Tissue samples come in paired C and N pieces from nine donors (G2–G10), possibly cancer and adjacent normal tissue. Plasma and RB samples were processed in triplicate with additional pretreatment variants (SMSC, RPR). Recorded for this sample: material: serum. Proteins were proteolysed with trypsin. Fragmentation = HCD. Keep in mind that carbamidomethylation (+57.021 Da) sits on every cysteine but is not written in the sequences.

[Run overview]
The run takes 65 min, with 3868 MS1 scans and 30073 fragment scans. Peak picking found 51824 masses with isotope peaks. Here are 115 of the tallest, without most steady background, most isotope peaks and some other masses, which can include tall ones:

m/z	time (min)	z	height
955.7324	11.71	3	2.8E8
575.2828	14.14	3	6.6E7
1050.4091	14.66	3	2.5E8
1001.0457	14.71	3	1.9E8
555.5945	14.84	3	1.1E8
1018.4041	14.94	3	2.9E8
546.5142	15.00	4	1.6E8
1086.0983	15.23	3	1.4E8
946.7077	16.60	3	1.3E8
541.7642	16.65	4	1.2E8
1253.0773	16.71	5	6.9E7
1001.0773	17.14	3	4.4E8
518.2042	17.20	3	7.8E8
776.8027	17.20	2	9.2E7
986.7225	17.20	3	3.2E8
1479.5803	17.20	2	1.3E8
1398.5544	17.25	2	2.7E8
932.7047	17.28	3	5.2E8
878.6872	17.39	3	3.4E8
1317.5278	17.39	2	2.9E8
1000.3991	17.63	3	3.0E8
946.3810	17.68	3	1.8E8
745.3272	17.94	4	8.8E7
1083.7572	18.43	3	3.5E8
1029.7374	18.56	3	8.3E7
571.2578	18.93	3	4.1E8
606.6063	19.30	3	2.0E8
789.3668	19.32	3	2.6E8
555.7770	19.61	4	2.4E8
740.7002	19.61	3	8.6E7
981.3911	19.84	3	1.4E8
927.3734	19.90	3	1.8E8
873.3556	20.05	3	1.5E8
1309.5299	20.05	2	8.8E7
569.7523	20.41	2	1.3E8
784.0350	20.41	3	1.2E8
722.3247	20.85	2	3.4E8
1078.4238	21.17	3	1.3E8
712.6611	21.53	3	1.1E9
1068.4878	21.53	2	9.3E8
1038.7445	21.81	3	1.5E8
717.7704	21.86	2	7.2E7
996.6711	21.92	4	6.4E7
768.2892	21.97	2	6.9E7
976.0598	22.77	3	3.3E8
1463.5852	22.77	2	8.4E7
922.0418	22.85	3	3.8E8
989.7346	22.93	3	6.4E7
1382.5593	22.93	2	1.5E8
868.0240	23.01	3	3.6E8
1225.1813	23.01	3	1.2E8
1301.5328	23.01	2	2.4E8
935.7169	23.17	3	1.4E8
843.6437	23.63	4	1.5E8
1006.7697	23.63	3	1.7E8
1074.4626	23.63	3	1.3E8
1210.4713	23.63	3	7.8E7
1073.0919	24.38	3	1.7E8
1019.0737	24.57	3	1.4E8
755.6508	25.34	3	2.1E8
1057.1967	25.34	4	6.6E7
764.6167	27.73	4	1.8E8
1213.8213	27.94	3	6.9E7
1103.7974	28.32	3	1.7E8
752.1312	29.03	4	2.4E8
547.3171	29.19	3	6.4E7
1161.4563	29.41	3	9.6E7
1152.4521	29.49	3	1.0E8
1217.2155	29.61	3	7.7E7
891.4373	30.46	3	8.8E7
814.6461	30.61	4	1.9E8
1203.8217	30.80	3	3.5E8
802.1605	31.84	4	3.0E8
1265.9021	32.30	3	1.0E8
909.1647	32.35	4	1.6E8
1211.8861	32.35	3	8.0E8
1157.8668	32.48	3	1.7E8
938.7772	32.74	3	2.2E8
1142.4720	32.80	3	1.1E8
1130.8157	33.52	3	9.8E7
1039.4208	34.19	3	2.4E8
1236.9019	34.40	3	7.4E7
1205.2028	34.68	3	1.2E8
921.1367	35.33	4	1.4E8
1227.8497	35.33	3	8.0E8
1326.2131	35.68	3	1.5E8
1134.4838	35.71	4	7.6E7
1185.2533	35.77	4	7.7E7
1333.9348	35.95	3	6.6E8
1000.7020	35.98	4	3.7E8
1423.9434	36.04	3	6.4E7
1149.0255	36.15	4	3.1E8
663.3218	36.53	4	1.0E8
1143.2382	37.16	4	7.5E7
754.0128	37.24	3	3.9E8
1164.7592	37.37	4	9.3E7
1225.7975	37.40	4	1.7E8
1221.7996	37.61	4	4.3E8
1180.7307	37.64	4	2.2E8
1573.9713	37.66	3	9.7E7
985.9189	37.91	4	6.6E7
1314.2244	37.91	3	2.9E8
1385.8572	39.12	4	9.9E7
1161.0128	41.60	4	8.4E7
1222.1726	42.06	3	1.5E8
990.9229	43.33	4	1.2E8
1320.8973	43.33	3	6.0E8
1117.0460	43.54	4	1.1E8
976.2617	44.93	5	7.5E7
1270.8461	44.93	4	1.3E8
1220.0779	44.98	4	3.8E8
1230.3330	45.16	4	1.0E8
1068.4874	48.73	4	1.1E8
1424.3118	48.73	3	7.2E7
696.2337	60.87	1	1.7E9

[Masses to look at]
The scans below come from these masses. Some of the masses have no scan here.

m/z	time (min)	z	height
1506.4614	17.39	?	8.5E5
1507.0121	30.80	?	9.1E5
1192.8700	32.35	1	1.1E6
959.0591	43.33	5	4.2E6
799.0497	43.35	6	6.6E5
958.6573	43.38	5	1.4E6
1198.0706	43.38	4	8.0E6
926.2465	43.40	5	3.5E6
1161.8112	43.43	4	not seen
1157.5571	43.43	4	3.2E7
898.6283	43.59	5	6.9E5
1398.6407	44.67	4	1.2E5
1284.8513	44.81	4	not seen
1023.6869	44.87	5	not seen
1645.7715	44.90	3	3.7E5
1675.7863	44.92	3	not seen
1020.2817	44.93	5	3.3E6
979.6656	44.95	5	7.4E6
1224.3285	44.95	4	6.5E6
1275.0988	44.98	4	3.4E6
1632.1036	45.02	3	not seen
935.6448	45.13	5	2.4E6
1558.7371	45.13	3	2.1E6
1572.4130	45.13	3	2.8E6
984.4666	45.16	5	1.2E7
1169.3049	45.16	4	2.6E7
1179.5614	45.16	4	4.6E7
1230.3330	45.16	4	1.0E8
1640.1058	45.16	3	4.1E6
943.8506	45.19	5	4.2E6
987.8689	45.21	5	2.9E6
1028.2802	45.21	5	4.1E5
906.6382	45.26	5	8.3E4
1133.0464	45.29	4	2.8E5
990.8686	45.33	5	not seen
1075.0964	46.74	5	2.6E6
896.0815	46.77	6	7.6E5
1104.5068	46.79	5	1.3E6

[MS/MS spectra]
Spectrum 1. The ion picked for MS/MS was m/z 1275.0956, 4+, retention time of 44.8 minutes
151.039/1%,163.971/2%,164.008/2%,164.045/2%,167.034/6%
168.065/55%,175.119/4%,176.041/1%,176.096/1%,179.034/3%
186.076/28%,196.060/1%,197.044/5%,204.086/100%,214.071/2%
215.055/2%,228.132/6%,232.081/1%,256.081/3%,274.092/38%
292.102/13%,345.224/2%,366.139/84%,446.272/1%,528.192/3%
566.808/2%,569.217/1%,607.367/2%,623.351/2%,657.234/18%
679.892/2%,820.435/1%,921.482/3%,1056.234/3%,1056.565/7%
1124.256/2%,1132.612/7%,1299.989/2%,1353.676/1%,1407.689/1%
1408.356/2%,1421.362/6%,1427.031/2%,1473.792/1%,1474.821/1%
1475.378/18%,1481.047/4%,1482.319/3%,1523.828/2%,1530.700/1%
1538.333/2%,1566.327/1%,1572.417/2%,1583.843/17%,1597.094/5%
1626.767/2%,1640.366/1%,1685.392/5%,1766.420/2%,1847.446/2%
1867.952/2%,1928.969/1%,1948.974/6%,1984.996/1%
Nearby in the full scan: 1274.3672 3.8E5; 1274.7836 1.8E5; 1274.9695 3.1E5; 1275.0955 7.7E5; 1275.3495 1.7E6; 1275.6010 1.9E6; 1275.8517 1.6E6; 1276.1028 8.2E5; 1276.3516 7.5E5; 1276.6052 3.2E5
Fragment matches: 168.065 HexNAc-2H2O, 175.119 y1, 186.076 HexNAc-H2O, 204.086 HexNAc, 228.132 internal NL, 345.224 y3, 366.139 HexHexNAc, 446.272 y4, 528.192 Hex2HexNAc, 566.808 b10^2, 607.367 b5, 623.351 b11^2, 679.892 b12^2, 820.435 y7, 921.482 y8, 1056.234 Y1^3, 1056.565 Y1^3 13C, 1132.612 b10, 1583.843 Y1^2, 1685.392 Y2^2, 1766.420 Y3^2, 1847.446 Y4^2
Proposed sequence: LSLHRPALEDLLLGSEANLTCTLTGLR plus an N-glycan near 2134 Da; its composition is open - 0.90

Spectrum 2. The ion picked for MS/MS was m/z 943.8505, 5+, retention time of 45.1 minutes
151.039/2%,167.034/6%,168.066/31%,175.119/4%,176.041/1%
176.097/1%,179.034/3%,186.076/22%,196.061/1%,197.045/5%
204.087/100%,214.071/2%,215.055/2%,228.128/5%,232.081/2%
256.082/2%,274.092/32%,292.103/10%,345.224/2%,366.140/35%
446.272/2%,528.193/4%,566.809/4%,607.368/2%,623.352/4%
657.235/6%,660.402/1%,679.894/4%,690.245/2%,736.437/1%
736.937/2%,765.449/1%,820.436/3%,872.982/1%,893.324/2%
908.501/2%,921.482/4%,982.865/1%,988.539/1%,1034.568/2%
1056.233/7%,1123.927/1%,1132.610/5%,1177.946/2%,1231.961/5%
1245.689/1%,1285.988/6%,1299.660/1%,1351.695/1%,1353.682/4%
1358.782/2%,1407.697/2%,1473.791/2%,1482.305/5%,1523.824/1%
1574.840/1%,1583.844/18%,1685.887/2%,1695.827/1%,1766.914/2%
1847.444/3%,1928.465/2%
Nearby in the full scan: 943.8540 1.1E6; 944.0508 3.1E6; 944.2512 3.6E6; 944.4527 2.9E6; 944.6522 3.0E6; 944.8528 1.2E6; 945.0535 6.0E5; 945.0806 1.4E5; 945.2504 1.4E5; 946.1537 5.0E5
Fragment matches: 168.066 HexNAc-2H2O, 175.119 y1, 186.076 HexNAc-H2O, 204.087 HexNAc, 274.092 NeuAc-H2O, 292.103 NeuAc, 345.224 y3, 366.140 HexHexNAc, 446.272 y4, 528.193 Hex2HexNAc, 566.809 b10^2, 607.368 b5, 623.352 b11^2, 657.235 HexHexNAcNeuAc, 660.402 y6, 679.894 b12^2, 736.437 b13^2, 736.937 b13^2 13C, 820.436 y7, 872.982 b16^2, 908.501 b17^2, 921.482 y8, 988.539 Y0^3, 1034.568 y9, 1056.233 Y1^3, 1123.927 Y2^3, 1132.610 b10, 1177.946 Y3^3, 1231.961 Y4^3, 1245.689 b11, 1285.988 Y5^3, 1358.782 b12, 1482.305 Y0^2, 1583.844 Y1^2, 1847.444 Y4^2, 1928.465 Y5^2
Proposed sequence: LSLHRPALEDLLLGSEAN[Glycan:HexNAc4Hex4NeuAc1]LTCTLTGLR - 0.90

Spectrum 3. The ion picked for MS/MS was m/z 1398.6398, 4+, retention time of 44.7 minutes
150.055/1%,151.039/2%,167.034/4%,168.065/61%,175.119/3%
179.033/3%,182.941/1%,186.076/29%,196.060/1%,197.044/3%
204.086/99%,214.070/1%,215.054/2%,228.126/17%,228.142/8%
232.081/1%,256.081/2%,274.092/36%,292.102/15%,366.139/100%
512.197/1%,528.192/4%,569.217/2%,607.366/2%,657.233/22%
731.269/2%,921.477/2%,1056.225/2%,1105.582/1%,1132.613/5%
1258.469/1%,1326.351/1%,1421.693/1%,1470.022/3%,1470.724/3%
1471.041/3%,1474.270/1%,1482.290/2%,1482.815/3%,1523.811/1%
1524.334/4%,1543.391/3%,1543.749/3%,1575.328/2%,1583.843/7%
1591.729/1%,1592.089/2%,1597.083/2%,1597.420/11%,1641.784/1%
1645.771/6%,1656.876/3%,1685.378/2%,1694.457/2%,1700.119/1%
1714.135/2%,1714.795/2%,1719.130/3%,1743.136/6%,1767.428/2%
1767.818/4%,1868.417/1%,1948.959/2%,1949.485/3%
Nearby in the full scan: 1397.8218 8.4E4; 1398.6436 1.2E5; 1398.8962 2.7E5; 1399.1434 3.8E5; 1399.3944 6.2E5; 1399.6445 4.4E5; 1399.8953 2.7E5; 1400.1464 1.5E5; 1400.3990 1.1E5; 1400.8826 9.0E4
Fragment matches: no ion series assigned
Proposed sequence: unidentified

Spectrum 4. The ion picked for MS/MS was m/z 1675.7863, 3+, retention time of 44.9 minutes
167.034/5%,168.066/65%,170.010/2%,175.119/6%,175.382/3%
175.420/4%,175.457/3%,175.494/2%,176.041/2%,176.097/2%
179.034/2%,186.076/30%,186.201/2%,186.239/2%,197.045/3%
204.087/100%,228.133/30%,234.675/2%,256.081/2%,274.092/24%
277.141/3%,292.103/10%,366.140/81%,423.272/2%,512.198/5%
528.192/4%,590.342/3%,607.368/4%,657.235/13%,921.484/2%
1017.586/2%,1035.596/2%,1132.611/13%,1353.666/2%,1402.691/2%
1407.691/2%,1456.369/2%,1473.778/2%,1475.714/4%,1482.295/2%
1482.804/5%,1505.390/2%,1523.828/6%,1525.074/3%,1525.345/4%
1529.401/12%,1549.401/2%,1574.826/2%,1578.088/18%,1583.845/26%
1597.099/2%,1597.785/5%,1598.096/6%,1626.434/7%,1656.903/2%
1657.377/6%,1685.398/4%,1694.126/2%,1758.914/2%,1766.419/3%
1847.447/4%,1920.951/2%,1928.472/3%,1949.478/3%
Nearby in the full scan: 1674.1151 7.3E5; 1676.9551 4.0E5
Fragment matches: no ion series assigned
Proposed sequence: unidentified

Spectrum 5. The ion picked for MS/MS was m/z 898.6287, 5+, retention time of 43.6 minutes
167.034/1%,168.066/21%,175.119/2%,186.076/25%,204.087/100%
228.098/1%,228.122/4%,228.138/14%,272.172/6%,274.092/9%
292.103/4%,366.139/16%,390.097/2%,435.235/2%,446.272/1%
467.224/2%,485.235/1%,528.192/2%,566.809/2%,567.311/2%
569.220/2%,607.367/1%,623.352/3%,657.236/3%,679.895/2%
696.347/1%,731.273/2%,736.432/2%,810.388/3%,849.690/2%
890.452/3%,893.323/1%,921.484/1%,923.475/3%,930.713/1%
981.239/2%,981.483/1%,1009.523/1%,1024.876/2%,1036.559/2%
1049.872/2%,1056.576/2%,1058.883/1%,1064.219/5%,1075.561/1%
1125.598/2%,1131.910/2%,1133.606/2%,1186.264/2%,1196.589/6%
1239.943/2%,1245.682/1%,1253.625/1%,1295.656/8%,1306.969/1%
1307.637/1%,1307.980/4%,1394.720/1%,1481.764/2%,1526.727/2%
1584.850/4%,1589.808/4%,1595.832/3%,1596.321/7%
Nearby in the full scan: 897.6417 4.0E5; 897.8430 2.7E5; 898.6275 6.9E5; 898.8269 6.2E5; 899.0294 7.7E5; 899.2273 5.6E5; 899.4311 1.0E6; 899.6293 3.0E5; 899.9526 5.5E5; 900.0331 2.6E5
Fragment matches: no ion series assigned
Proposed sequence: no reliable match

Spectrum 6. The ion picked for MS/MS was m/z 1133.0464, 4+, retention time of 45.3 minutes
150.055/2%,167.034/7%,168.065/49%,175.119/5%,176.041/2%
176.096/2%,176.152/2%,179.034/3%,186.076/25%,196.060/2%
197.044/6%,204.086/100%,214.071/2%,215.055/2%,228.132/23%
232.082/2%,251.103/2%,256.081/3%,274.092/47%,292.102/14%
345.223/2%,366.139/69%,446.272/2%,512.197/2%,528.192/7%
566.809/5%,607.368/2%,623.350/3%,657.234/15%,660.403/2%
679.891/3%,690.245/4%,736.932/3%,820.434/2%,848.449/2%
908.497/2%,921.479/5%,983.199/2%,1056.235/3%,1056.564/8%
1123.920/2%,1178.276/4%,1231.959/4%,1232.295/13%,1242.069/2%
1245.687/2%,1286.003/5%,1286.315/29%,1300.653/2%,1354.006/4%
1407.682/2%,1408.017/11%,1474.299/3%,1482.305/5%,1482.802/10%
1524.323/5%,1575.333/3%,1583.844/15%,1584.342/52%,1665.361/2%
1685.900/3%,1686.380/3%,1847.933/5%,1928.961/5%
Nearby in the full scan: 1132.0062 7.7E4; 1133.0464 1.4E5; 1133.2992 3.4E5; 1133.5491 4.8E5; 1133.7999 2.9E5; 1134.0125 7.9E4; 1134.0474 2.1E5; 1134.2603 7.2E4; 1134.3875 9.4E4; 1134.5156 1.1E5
Fragment matches: 168.065 HexNAc-2H2O, 175.119 y1, 186.076 HexNAc-H2O, 204.086 HexNAc, 228.132 internal NL, 345.223 y3, 366.139 HexHexNAc, 446.272 y4, 512.197 HexHexNAcFuc, 528.192 Hex2HexNAc, 566.809 b10^2, 607.368 b5, 623.350 b11^2, 660.403 y6, 679.891 b12^2, 820.434 y7, 908.497 b17^2, 921.479 y8, 1056.235 Y1^3, 1056.564 Y1^3 13C, 1123.920 Y2^3, 1231.959 Y4^3, 1232.295 Y4^3 13C, 1245.687 b11, 1482.305 Y0^2, 1482.802 Y0^2 13C, 1583.844 Y1^2, 1584.342 Y1^2 13C
Proposed sequence: LSLHRPALEDLLLGSEANLTCTLTGLR, glycosylated (about 1566 Da of glycan, composition uncertain) - 0.90

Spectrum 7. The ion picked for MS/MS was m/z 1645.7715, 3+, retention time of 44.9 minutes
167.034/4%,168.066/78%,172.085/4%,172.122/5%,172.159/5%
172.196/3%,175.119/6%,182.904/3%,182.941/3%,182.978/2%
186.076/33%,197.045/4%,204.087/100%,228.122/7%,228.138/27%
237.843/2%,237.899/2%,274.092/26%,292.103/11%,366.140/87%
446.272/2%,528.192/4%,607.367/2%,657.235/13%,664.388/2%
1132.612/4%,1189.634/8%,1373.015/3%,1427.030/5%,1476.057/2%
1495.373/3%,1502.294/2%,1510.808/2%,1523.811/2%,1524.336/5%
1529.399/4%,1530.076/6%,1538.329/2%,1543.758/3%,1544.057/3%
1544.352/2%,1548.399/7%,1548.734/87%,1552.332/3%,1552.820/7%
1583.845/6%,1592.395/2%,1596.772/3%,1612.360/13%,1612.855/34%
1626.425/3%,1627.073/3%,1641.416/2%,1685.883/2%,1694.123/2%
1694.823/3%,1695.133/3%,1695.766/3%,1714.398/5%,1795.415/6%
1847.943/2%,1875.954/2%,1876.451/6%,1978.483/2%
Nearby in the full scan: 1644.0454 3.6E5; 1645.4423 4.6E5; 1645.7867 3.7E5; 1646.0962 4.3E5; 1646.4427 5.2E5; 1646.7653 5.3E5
Fragment matches: no ion series assigned
Proposed sequence: not identified

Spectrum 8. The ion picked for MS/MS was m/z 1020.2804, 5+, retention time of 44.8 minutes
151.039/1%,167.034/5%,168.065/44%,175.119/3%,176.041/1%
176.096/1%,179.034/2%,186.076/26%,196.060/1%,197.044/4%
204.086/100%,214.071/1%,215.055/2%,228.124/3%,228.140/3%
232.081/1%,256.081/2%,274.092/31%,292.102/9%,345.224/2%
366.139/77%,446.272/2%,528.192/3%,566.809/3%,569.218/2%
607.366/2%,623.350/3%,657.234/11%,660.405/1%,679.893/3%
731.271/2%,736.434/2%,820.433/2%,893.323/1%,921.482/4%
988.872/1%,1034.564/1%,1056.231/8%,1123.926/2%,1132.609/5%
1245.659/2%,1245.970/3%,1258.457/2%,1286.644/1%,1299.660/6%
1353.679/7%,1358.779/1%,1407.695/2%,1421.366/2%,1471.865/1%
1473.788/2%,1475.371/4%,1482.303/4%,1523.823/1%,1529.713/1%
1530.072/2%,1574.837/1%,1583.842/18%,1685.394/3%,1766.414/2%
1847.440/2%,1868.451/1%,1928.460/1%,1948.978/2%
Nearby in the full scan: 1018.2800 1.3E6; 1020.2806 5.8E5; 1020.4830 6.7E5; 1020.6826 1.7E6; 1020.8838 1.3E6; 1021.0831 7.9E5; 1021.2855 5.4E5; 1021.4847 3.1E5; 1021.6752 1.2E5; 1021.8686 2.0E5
Fragment matches: 168.065 HexNAc-2H2O, 175.119 y1, 186.076 HexNAc-H2O, 204.086 HexNAc, 345.224 y3, 366.139 HexHexNAc, 446.272 y4, 528.192 Hex2HexNAc, 566.809 b10^2, 607.366 b5, 623.350 b11^2, 660.405 y6, 679.893 b12^2, 736.434 b13^2, 820.433 y7, 921.482 y8, 1034.564 y9, 1056.231 Y1^3, 1123.926 Y2^3, 1132.609 b10, 1358.779 b12, 1471.865 b13, 1482.303 Y0^2, 1583.842 Y1^2, 1685.394 Y2^2, 1766.414 Y3^2, 1847.440 Y4^2, 1928.460 Y5^2
Proposed sequence: LSLHRPALEDLLLGSEANLTCTLTGLR carrying about 2134 Da of N-glycan of unsettled composition - 0.90

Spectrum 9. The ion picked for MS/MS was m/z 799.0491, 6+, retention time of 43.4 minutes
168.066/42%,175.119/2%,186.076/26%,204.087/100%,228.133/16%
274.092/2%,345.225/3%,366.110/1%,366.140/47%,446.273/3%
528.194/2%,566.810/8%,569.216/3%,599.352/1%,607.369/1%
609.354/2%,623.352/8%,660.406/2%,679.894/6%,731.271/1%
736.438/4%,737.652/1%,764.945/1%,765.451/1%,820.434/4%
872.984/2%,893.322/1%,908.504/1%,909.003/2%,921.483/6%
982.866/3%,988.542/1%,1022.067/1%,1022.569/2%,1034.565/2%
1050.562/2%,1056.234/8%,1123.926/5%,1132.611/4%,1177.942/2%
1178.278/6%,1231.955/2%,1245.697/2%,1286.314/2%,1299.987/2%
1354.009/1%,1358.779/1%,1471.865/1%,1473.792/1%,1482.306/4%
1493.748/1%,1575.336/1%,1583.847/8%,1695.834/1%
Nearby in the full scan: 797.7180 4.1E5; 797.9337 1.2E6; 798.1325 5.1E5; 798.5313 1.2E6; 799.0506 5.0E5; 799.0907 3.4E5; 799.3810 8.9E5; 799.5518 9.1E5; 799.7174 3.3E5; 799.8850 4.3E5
Fragment matches: 168.066 HexNAc-2H2O, 175.119 y1, 186.076 HexNAc-H2O, 204.087 HexNAc, 228.133 internal NL, 345.225 y3, 366.140 HexHexNAc, 446.273 y4, 528.194 Hex2HexNAc, 566.810 b10^2, 607.369 b5, 623.352 b11^2, 660.406 y6, 679.894 b12^2, 736.438 b13^2, 764.945 b14^2, 765.451 b14^2 13C, 820.434 y7, 872.984 b16^2, 908.504 b17^2, 909.003 b17^2 13C, 921.483 y8, 988.542 Y0^3, 1022.067 b19^2, 1022.569 b19^2 13C, 1034.565 y9, 1056.234 Y1^3, 1123.926 Y2^3, 1132.611 b10, 1177.942 Y3^3, 1178.278 Y3^3 13C, 1231.955 Y4^3, 1245.697 b11, 1358.779 b12, 1471.865 b13, 1482.306 Y0^2, 1583.847 Y1^2
Proposed sequence: LSLHRPALEDLLLGSEAN[Glycan:HexNAc5Hex5]LTCTLTGLR - 0.90

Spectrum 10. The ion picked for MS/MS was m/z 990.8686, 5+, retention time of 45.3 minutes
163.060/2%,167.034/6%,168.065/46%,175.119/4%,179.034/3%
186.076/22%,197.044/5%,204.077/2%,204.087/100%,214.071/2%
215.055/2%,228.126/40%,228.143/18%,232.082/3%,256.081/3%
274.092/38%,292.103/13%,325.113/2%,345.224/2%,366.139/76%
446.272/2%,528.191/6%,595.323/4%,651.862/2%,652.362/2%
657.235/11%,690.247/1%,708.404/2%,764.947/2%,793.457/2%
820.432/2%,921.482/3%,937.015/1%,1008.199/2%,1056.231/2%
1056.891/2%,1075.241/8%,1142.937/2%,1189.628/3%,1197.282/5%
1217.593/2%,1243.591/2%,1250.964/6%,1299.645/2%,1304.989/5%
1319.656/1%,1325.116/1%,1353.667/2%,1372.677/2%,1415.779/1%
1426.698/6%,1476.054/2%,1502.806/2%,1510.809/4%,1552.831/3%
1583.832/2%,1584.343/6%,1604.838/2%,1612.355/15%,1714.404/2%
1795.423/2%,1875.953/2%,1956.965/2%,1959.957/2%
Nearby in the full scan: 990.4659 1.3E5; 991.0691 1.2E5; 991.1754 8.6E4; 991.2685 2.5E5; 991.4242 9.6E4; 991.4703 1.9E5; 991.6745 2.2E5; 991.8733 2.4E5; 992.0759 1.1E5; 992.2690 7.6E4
Fragment matches: no ion series assigned
Proposed sequence: not identified

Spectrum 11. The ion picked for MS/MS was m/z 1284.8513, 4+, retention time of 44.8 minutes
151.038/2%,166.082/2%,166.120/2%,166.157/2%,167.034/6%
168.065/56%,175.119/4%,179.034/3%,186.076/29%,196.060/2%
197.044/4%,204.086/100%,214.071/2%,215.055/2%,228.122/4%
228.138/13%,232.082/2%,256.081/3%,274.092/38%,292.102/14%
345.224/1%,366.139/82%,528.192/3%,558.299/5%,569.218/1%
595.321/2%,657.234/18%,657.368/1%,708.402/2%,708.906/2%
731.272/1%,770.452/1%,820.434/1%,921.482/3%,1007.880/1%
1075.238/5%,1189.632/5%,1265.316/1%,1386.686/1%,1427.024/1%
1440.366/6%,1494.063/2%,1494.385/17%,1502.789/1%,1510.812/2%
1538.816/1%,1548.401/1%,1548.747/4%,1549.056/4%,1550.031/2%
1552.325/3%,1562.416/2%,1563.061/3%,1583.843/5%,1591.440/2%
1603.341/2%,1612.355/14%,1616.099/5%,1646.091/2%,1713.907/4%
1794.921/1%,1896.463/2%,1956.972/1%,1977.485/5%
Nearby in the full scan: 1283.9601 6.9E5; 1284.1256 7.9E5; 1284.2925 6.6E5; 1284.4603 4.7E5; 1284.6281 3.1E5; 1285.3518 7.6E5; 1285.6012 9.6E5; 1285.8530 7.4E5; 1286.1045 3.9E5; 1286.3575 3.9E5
Fragment matches: no ion series assigned
Proposed sequence: none found

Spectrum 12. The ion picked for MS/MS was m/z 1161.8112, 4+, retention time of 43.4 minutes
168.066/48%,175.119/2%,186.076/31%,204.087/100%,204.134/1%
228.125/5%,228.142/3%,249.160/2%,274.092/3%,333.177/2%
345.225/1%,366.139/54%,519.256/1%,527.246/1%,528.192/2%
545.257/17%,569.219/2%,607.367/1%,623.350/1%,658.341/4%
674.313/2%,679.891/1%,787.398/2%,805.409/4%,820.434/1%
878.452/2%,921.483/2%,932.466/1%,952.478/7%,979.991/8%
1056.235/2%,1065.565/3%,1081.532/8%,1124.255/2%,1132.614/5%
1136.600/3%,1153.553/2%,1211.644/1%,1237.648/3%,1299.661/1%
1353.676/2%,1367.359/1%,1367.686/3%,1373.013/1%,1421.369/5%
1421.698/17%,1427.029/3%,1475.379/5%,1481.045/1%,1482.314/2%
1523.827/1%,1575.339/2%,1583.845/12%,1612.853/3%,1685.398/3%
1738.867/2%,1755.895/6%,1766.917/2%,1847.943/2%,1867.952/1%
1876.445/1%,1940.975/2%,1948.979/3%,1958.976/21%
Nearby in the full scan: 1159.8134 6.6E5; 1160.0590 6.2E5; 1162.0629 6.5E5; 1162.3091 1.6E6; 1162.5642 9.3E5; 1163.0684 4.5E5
Fragment matches: 168.066 HexNAc-2H2O, 175.119 y1, 186.076 HexNAc-H2O, 204.087 HexNAc, 274.092 NeuAc-H2O, 345.225 y3, 366.139 HexHexNAc, 528.192 Hex2HexNAc, 607.367 b5, 623.350 b11^2, 679.891 b12^2, 820.434 y7, 921.483 y8, 1056.235 Y1^3, 1132.614 b10, 1482.314 Y0^2, 1583.845 Y1^2
Proposed sequence: LSLHRPALEDLLLGSEANLTCTLTGLR with an N-glycan of about 1679 Da, composition not settled, taking the precursor as the M+2 isotope peak - 0.90

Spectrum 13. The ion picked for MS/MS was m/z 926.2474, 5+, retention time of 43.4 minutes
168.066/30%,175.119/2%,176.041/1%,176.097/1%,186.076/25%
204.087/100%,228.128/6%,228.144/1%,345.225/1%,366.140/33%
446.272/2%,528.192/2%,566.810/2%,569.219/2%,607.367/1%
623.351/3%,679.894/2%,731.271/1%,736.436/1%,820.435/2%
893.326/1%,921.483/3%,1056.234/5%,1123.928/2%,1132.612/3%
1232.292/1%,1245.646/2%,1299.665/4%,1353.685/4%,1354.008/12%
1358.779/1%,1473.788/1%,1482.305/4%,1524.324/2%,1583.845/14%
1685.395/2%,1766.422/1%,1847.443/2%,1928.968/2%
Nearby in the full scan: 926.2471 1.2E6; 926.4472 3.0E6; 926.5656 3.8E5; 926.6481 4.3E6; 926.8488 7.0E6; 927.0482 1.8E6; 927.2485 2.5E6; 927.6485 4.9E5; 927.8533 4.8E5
Fragment matches: 168.066 HexNAc-2H2O, 175.119 y1, 186.076 HexNAc-H2O, 204.087 HexNAc, 345.225 y3, 366.140 HexHexNAc, 446.272 y4, 528.192 Hex2HexNAc, 566.810 b10^2, 607.367 b5, 623.351 b11^2, 679.894 b12^2, 736.436 b13^2, 820.435 y7, 921.483 y8, 1056.234 Y1^3, 1123.928 Y2^3, 1132.612 b10, 1358.779 b12, 1482.305 Y0^2, 1583.845 Y1^2, 1685.395 Y2^2, 1766.422 Y3^2, 1847.443 Y4^2
Proposed sequence: LSLHRPALEDLLLGSEAN[Glycan:HexNAc5Hex4]LTCTLTGLR - 0.90

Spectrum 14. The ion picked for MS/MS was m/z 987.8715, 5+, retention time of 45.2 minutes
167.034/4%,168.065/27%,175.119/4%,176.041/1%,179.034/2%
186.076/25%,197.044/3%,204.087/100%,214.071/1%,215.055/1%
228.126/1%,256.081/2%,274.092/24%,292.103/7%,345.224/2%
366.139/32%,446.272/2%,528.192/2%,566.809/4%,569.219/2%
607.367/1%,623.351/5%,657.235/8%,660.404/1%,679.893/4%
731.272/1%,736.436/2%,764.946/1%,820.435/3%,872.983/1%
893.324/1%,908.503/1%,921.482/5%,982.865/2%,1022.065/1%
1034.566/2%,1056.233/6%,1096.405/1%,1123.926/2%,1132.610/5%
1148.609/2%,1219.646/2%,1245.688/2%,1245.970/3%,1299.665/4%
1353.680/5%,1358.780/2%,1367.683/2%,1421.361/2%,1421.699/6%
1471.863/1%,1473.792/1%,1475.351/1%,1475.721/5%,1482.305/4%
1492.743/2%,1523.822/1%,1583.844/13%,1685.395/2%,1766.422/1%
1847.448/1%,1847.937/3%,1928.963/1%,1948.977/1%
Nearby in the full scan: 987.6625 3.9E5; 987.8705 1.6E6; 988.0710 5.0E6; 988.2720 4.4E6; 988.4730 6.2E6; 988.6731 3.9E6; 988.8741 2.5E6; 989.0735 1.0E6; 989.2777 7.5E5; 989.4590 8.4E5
Fragment matches: 168.065 HexNAc-2H2O, 175.119 y1, 186.076 HexNAc-H2O, 204.087 HexNAc, 345.224 y3, 366.139 HexHexNAc, 446.272 y4, 528.192 Hex2HexNAc, 566.809 b10^2, 607.367 b5, 623.351 b11^2, 660.404 y6, 679.893 b12^2, 736.436 b13^2, 764.946 b14^2, 820.435 y7, 872.983 b16^2, 908.503 b17^2, 921.482 y8, 1022.065 b19^2, 1034.566 y9, 1056.233 Y1^3, 1123.926 Y2^3, 1132.610 b10, 1148.609 y10, 1219.646 y11, 1245.688 b11, 1358.780 b12, 1471.863 b13, 1475.721 y14-17, 1482.305 Y0^2, 1492.743 y14, 1583.844 Y1^2, 1685.395 Y2^2, 1766.422 Y3^2, 1847.448 Y4^2, 1847.937 Y4^2 13C
Proposed sequence: LSLHRPALEDLLLGSEANLTCTLTGLR carrying about 1972 Da of N-glycan of unsettled composition - 0.90

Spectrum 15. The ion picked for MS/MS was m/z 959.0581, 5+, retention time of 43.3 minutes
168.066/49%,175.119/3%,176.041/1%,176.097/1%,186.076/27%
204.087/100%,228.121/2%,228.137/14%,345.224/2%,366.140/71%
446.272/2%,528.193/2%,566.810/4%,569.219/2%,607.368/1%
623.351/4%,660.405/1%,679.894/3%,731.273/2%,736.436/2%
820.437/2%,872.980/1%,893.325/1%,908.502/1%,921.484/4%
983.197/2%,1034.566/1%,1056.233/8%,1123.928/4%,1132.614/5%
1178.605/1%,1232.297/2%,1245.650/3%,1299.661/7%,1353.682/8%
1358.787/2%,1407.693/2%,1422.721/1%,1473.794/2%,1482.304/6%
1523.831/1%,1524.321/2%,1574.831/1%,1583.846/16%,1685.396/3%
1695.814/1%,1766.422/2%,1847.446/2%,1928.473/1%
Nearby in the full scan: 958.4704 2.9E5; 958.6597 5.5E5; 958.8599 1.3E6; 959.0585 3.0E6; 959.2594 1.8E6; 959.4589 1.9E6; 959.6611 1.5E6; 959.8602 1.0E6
Fragment matches: 168.066 HexNAc-2H2O, 175.119 y1, 186.076 HexNAc-H2O, 204.087 HexNAc, 228.137 internal NL, 345.224 y3, 366.140 HexHexNAc, 446.272 y4, 528.193 Hex2HexNAc, 566.810 b10^2, 607.368 b5, 623.351 b11^2, 660.405 y6, 679.894 b12^2, 736.436 b13^2, 820.437 y7, 872.980 b16^2, 908.502 b17^2, 921.484 y8, 1034.566 y9, 1056.233 Y1^3, 1123.928 Y2^3, 1132.614 b10, 1358.787 b12, 1482.304 Y0^2, 1583.846 Y1^2, 1685.396 Y2^2, 1766.422 Y3^2, 1847.446 Y4^2, 1928.473 Y5^2
Proposed sequence: LSLHRPALEDLLLGSEAN[Glycan:HexNAc5Hex5]LTCTLTGLR at M+2 - 0.90

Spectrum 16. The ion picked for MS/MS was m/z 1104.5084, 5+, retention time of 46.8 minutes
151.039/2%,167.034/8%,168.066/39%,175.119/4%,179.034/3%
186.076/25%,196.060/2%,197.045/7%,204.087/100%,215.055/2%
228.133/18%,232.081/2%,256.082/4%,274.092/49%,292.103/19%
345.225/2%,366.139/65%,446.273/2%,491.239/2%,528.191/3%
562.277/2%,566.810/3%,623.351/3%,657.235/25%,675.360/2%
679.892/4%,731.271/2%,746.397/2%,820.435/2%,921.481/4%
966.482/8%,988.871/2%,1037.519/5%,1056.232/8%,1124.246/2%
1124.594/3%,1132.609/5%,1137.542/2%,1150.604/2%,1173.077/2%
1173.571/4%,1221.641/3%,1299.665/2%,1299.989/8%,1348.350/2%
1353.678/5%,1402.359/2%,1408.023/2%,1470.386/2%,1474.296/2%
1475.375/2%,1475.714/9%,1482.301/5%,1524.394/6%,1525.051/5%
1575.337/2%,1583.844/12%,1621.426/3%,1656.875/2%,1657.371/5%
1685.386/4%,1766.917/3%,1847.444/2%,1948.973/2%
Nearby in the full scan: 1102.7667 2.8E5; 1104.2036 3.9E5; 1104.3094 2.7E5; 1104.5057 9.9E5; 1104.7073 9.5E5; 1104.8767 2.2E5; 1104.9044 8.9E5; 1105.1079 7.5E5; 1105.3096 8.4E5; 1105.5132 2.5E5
Fragment matches: 168.066 HexNAc-2H2O, 175.119 y1, 186.076 HexNAc-H2O, 204.087 HexNAc, 228.133 internal NL, 274.092 NeuAc-H2O, 292.103 NeuAc, 345.225 y3, 366.139 HexHexNAc, 446.273 y4, 528.191 Hex2HexNAc, 566.810 b10^2, 623.351 b11^2, 657.235 HexHexNAcNeuAc, 679.892 b12^2, 820.435 y7, 921.481 y8, 1056.232 Y1^3, 1132.609 b10, 1475.714 y14-17, 1482.301 Y0^2, 1583.844 Y1^2, 1656.875 Y1+Fuc^2, 1657.371 Y1+Fuc^2 13C, 1685.386 Y2^2, 1847.444 Y4^2
Proposed sequence: LSLHRPALEDLLLGSEAN[Glycan:HexNAc5Hex5Fuc1NeuAc2]LTCTLTGLR at M+1 - 0.90

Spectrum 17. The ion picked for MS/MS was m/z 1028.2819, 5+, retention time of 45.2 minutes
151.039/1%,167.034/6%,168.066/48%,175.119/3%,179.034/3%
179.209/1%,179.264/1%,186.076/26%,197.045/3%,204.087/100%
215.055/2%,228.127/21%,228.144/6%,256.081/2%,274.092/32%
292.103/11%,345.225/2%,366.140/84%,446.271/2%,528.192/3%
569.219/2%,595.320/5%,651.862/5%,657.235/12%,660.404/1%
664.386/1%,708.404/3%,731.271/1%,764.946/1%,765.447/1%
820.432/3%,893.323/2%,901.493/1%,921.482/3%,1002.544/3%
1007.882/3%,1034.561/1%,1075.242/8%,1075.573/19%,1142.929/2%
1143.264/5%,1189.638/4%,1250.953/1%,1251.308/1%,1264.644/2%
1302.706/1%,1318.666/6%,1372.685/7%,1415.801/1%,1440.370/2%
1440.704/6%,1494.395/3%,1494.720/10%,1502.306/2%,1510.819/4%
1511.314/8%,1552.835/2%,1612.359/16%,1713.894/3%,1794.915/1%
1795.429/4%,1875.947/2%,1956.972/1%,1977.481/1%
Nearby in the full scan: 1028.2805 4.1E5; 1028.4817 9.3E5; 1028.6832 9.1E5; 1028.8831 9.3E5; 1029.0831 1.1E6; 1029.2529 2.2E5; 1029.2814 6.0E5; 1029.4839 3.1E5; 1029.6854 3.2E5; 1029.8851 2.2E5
Fragment matches: no ion series assigned
Proposed sequence: unidentified

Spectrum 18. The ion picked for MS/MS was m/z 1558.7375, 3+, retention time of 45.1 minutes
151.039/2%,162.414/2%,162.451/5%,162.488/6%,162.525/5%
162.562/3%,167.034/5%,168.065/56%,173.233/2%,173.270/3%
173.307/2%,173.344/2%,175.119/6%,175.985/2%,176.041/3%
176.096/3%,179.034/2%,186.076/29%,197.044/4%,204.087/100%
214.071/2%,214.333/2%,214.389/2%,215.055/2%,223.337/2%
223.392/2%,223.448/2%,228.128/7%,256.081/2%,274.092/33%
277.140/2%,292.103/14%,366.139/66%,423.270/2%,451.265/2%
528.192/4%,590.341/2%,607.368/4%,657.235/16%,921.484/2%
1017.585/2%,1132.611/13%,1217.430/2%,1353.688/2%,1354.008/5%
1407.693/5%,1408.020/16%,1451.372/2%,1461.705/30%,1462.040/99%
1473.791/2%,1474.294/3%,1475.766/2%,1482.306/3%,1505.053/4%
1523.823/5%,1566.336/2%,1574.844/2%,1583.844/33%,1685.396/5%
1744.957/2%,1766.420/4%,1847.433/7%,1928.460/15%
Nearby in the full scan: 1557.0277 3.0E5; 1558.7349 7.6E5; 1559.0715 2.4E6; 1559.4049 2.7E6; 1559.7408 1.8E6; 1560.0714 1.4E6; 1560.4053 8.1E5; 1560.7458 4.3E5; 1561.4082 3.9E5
Fragment matches: 168.065 HexNAc-2H2O, 175.119 y1, 186.076 HexNAc-H2O, 204.087 HexNAc, 274.092 NeuAc-H2O, 292.103 NeuAc, 366.139 HexHexNAc, 423.270 a4, 451.265 b4, 528.192 Hex2HexNAc, 590.341 b5-17, 607.368 b5, 657.235 HexHexNAcNeuAc, 921.484 y8, 1017.585 b9, 1132.611 b10, 1482.306 Y0^2, 1583.844 Y1^2, 1685.396 Y2^2, 1744.957 b16, 1766.420 Y3^2, 1847.433 Y4^2, 1928.460 Y5^2
Proposed sequence: LSLHRPALEDLLLGSEAN[Glycan:HexNAc3Hex5NeuAc1]LTCTLTGLR - 0.90

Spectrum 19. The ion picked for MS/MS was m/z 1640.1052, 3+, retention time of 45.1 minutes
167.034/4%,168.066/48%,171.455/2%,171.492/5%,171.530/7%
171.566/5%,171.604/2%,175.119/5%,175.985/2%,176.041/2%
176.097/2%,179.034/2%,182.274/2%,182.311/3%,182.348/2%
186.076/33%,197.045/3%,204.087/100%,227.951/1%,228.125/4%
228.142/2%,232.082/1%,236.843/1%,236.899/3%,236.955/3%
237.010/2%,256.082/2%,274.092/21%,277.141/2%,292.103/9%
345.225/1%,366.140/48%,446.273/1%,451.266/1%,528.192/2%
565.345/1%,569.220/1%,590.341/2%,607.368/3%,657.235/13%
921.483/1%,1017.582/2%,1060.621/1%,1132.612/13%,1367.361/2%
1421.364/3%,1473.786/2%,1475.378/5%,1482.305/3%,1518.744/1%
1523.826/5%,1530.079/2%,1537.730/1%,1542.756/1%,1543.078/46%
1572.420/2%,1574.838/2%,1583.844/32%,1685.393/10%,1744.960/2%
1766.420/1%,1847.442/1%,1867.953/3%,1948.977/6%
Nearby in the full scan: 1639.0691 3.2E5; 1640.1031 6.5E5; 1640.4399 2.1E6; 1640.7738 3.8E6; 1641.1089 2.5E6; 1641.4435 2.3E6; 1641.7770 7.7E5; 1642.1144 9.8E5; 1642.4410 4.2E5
Fragment matches: 168.066 HexNAc-2H2O, 175.119 y1, 186.076 HexNAc-H2O, 204.087 HexNAc, 274.092 NeuAc-H2O, 292.103 NeuAc, 345.225 y3, 366.140 HexHexNAc, 446.273 y4, 451.266 b4, 528.192 Hex2HexNAc, 590.341 b5-17, 607.368 b5, 657.235 HexHexNAcNeuAc, 921.483 y8, 1017.582 b9, 1132.612 b10, 1482.305 Y0^2, 1583.844 Y1^2, 1685.393 Y2^2, 1744.960 b16, 1766.420 Y3^2, 1847.442 Y4^2
Proposed sequence: LSLHRPALEDLLLGSEAN[Glycan:HexNAc5Hex4NeuAc1]LTCTLTGLR - 0.90

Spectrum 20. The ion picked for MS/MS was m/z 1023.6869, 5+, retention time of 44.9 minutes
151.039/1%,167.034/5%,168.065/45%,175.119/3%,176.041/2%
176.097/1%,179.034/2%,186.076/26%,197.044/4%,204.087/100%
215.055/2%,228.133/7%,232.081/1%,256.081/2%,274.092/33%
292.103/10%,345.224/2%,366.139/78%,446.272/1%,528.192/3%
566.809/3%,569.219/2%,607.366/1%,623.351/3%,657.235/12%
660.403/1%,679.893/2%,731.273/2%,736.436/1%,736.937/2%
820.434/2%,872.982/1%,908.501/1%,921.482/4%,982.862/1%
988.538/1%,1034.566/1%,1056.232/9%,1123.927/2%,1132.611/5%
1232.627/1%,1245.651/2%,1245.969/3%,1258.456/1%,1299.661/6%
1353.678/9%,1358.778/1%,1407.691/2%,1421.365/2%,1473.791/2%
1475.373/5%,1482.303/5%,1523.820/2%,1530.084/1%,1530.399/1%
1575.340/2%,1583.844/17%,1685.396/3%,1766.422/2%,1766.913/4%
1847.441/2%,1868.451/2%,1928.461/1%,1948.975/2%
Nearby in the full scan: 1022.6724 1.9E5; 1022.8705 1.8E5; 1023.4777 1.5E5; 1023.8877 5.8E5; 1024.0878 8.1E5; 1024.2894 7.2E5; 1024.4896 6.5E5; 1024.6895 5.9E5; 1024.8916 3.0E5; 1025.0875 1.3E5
Fragment matches: 168.065 HexNAc-2H2O, 175.119 y1, 186.076 HexNAc-H2O, 204.087 HexNAc, 228.133 internal NL, 345.224 y3, 366.139 HexHexNAc, 446.272 y4, 528.192 Hex2HexNAc, 566.809 b10^2, 607.366 b5, 623.351 b11^2, 660.403 y6, 679.893 b12^2, 736.436 b13^2, 736.937 b13^2 13C, 820.434 y7, 872.982 b16^2, 908.501 b17^2, 921.482 y8, 988.538 Y0^3, 1034.566 y9, 1056.232 Y1^3, 1123.927 Y2^3, 1132.611 b10, 1358.778 b12, 1482.303 Y0^2, 1583.844 Y1^2, 1685.396 Y2^2, 1766.422 Y3^2, 1766.913 Y3^2 13C, 1847.441 Y4^2, 1928.461 Y5^2
Proposed sequence: LSLHRPALEDLLLGSEANLTCTLTGLR carrying about 2150 Da of N-glycan of unsettled composition, taking the precursor as the M+1 isotope peak - 0.90

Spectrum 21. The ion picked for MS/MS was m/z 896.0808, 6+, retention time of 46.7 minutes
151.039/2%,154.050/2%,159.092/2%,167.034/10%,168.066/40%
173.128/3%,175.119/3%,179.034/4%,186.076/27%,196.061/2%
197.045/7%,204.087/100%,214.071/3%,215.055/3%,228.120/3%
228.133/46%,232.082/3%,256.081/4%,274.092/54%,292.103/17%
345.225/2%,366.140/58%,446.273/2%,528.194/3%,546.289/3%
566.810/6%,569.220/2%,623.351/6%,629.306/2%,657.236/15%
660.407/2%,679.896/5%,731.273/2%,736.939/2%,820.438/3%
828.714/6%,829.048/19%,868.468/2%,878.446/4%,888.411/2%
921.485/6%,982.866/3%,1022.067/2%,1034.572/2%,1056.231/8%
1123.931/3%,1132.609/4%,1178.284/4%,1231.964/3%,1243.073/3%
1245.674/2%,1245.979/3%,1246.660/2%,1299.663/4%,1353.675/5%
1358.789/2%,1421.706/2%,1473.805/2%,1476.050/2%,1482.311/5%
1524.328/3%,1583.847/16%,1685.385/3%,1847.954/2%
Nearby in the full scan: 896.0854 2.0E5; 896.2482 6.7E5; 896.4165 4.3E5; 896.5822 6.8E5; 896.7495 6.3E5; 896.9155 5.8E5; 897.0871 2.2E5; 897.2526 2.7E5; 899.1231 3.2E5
Fragment matches: 168.066 HexNAc-2H2O, 173.128 a2, 175.119 y1, 186.076 HexNAc-H2O, 204.087 HexNAc, 228.133 internal NL, 274.092 NeuAc-H2O, 292.103 NeuAc, 345.225 y3, 366.140 HexHexNAc, 446.273 y4, 528.194 Hex2HexNAc, 566.810 b10^2, 623.351 b11^2, 657.236 HexHexNAcNeuAc, 660.407 y6, 679.896 b12^2, 820.438 y7, 921.485 y8, 1022.067 b19^2, 1034.572 y9, 1056.231 Y1^3, 1123.931 Y2^3, 1132.609 b10, 1231.964 Y4^3, 1358.789 b12, 1482.311 Y0^2, 1583.847 Y1^2, 1685.385 Y2^2
Proposed sequence: LSLHRPALEDLLLGSEAN[Glycan:HexNAc5Hex5NeuAc2]LTCTLTGLR - 0.90

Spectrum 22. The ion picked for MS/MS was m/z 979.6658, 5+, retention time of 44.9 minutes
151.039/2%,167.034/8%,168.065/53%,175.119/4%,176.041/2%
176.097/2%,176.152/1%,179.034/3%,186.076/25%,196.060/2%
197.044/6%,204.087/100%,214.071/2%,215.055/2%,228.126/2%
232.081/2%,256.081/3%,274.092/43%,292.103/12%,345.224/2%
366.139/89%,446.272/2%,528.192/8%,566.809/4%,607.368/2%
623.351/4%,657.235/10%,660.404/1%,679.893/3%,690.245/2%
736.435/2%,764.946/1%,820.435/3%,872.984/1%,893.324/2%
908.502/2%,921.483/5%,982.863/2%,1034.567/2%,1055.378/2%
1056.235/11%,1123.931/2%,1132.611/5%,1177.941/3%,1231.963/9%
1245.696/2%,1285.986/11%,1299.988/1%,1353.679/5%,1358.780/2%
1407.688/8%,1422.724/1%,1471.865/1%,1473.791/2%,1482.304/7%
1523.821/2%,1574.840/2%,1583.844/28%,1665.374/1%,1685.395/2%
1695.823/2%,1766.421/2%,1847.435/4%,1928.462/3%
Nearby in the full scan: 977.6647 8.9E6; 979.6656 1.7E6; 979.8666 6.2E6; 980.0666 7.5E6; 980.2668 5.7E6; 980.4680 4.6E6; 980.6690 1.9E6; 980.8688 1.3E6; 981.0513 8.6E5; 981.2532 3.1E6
Fragment matches: 168.065 HexNAc-2H2O, 175.119 y1, 186.076 HexNAc-H2O, 204.087 HexNAc, 345.224 y3, 366.139 HexHexNAc, 446.272 y4, 528.192 Hex2HexNAc, 566.809 b10^2, 607.368 b5, 623.351 b11^2, 660.404 y6, 679.893 b12^2, 736.435 b13^2, 764.946 b14^2, 820.435 y7, 872.984 b16^2, 908.502 b17^2, 921.483 y8, 1034.567 y9, 1056.235 Y1^3, 1123.931 Y2^3, 1132.611 b10, 1177.941 Y3^3, 1231.963 Y4^3, 1245.696 b11, 1285.986 Y5^3, 1358.780 b12, 1471.865 b13, 1482.304 Y0^2, 1583.844 Y1^2, 1685.395 Y2^2, 1766.421 Y3^2, 1847.435 Y4^2, 1928.462 Y5^2
Proposed sequence: LSLHRPALEDLLLGSEANLTCTLTGLR, glycosylated (about 1931 Da of glycan, composition uncertain) - 0.90

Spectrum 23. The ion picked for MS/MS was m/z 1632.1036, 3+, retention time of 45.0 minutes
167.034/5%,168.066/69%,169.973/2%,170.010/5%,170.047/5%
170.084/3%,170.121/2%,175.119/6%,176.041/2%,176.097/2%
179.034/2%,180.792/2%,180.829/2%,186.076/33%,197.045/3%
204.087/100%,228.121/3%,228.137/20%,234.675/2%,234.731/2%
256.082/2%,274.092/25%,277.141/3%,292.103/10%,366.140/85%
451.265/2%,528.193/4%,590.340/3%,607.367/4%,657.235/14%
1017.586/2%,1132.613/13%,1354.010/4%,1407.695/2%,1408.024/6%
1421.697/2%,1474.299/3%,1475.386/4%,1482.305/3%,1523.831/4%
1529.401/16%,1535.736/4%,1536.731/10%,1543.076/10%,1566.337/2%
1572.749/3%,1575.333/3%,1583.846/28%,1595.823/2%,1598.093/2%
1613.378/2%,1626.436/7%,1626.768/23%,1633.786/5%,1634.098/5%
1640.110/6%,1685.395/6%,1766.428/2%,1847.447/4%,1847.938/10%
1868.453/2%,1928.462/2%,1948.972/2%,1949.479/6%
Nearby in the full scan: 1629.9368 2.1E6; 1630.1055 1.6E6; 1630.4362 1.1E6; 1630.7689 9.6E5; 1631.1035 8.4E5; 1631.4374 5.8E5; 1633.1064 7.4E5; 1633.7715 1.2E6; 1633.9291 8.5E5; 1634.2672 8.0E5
Fragment matches: no ion series assigned
Proposed sequence: unassigned

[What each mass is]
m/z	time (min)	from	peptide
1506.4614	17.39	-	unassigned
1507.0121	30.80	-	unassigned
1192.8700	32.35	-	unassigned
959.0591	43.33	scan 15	LSLHRPALEDLLLGSEAN[Glycan:HexNAc5Hex5]LTCTLTGLR at M+2
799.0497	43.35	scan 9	LSLHRPALEDLLLGSEAN[Glycan:HexNAc5Hex5]LTCTLTGLR
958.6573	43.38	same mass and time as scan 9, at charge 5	LSLHRPALEDLLLGSEAN[Glycan:HexNAc5Hex5]LTCTLTGLR
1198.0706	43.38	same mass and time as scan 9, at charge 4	LSLHRPALEDLLLGSEAN[Glycan:HexNAc5Hex5]LTCTLTGLR
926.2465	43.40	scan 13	LSLHRPALEDLLLGSEAN[Glycan:HexNAc5Hex4]LTCTLTGLR
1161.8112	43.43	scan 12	LSLHRPALEDLLLGSEANLTCTLTGLR plus an N-glycan near 1679 Da; its composition is open, taking the precursor as the M+2 isotope peak
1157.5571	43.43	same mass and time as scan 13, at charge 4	LSLHRPALEDLLLGSEAN[Glycan:HexNAc5Hex4]LTCTLTGLR
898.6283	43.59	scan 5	unassigned
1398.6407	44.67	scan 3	unassigned
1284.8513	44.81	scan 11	unassigned
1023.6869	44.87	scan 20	LSLHRPALEDLLLGSEANLTCTLTGLR with an N-glycan of about 2150 Da, composition not settled, taking the precursor as the M+1 isotope peak
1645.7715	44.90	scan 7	unassigned
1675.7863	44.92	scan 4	unassigned
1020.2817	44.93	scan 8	LSLHRPALEDLLLGSEANLTCTLTGLR plus an N-glycan near 2134 Da; its composition is open
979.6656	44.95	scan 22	LSLHRPALEDLLLGSEANLTCTLTGLR carrying about 1931 Da of N-glycan of unsettled composition
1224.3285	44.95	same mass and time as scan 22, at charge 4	LSLHRPALEDLLLGSEANLTCTLTGLR carrying about 1931 Da of N-glycan of unsettled composition
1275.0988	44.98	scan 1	LSLHRPALEDLLLGSEANLTCTLTGLR carrying about 2134 Da of N-glycan of unsettled composition
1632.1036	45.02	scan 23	unassigned
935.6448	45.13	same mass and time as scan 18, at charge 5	LSLHRPALEDLLLGSEAN[Glycan:HexNAc3Hex5NeuAc1]LTCTLTGLR
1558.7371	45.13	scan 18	LSLHRPALEDLLLGSEAN[Glycan:HexNAc3Hex5NeuAc1]LTCTLTGLR
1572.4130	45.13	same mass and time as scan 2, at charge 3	LSLHRPALEDLLLGSEAN[Glycan:HexNAc4Hex4NeuAc1]LTCTLTGLR
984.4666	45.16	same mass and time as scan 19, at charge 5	LSLHRPALEDLLLGSEAN[Glycan:HexNAc5Hex4NeuAc1]LTCTLTGLR
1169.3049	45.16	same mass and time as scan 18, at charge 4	LSLHRPALEDLLLGSEAN[Glycan:HexNAc3Hex5NeuAc1]LTCTLTGLR
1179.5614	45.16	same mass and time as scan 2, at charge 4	LSLHRPALEDLLLGSEAN[Glycan:HexNAc4Hex4NeuAc1]LTCTLTGLR
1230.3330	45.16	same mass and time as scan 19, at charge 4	LSLHRPALEDLLLGSEAN[Glycan:HexNAc5Hex4NeuAc1]LTCTLTGLR
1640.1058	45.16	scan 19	LSLHRPALEDLLLGSEAN[Glycan:HexNAc5Hex4NeuAc1]LTCTLTGLR
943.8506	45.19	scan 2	LSLHRPALEDLLLGSEAN[Glycan:HexNAc4Hex4NeuAc1]LTCTLTGLR
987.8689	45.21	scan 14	LSLHRPALEDLLLGSEANLTCTLTGLR carrying about 1972 Da of N-glycan of unsettled composition
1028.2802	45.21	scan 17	unassigned
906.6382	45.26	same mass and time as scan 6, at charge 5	LSLHRPALEDLLLGSEANLTCTLTGLR plus an N-glycan near 1566 Da; its composition is open
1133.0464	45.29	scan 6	LSLHRPALEDLLLGSEANLTCTLTGLR, glycosylated (about 1566 Da of glycan, composition uncertain)
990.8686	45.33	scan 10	unassigned
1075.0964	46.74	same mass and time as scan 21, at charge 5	LSLHRPALEDLLLGSEAN[Glycan:HexNAc5Hex5NeuAc2]LTCTLTGLR
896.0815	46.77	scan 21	LSLHRPALEDLLLGSEAN[Glycan:HexNAc5Hex5NeuAc2]LTCTLTGLR
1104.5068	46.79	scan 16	LSLHRPALEDLLLGSEAN[Glycan:HexNAc5Hex5Fuc1NeuAc2]LTCTLTGLR at M+1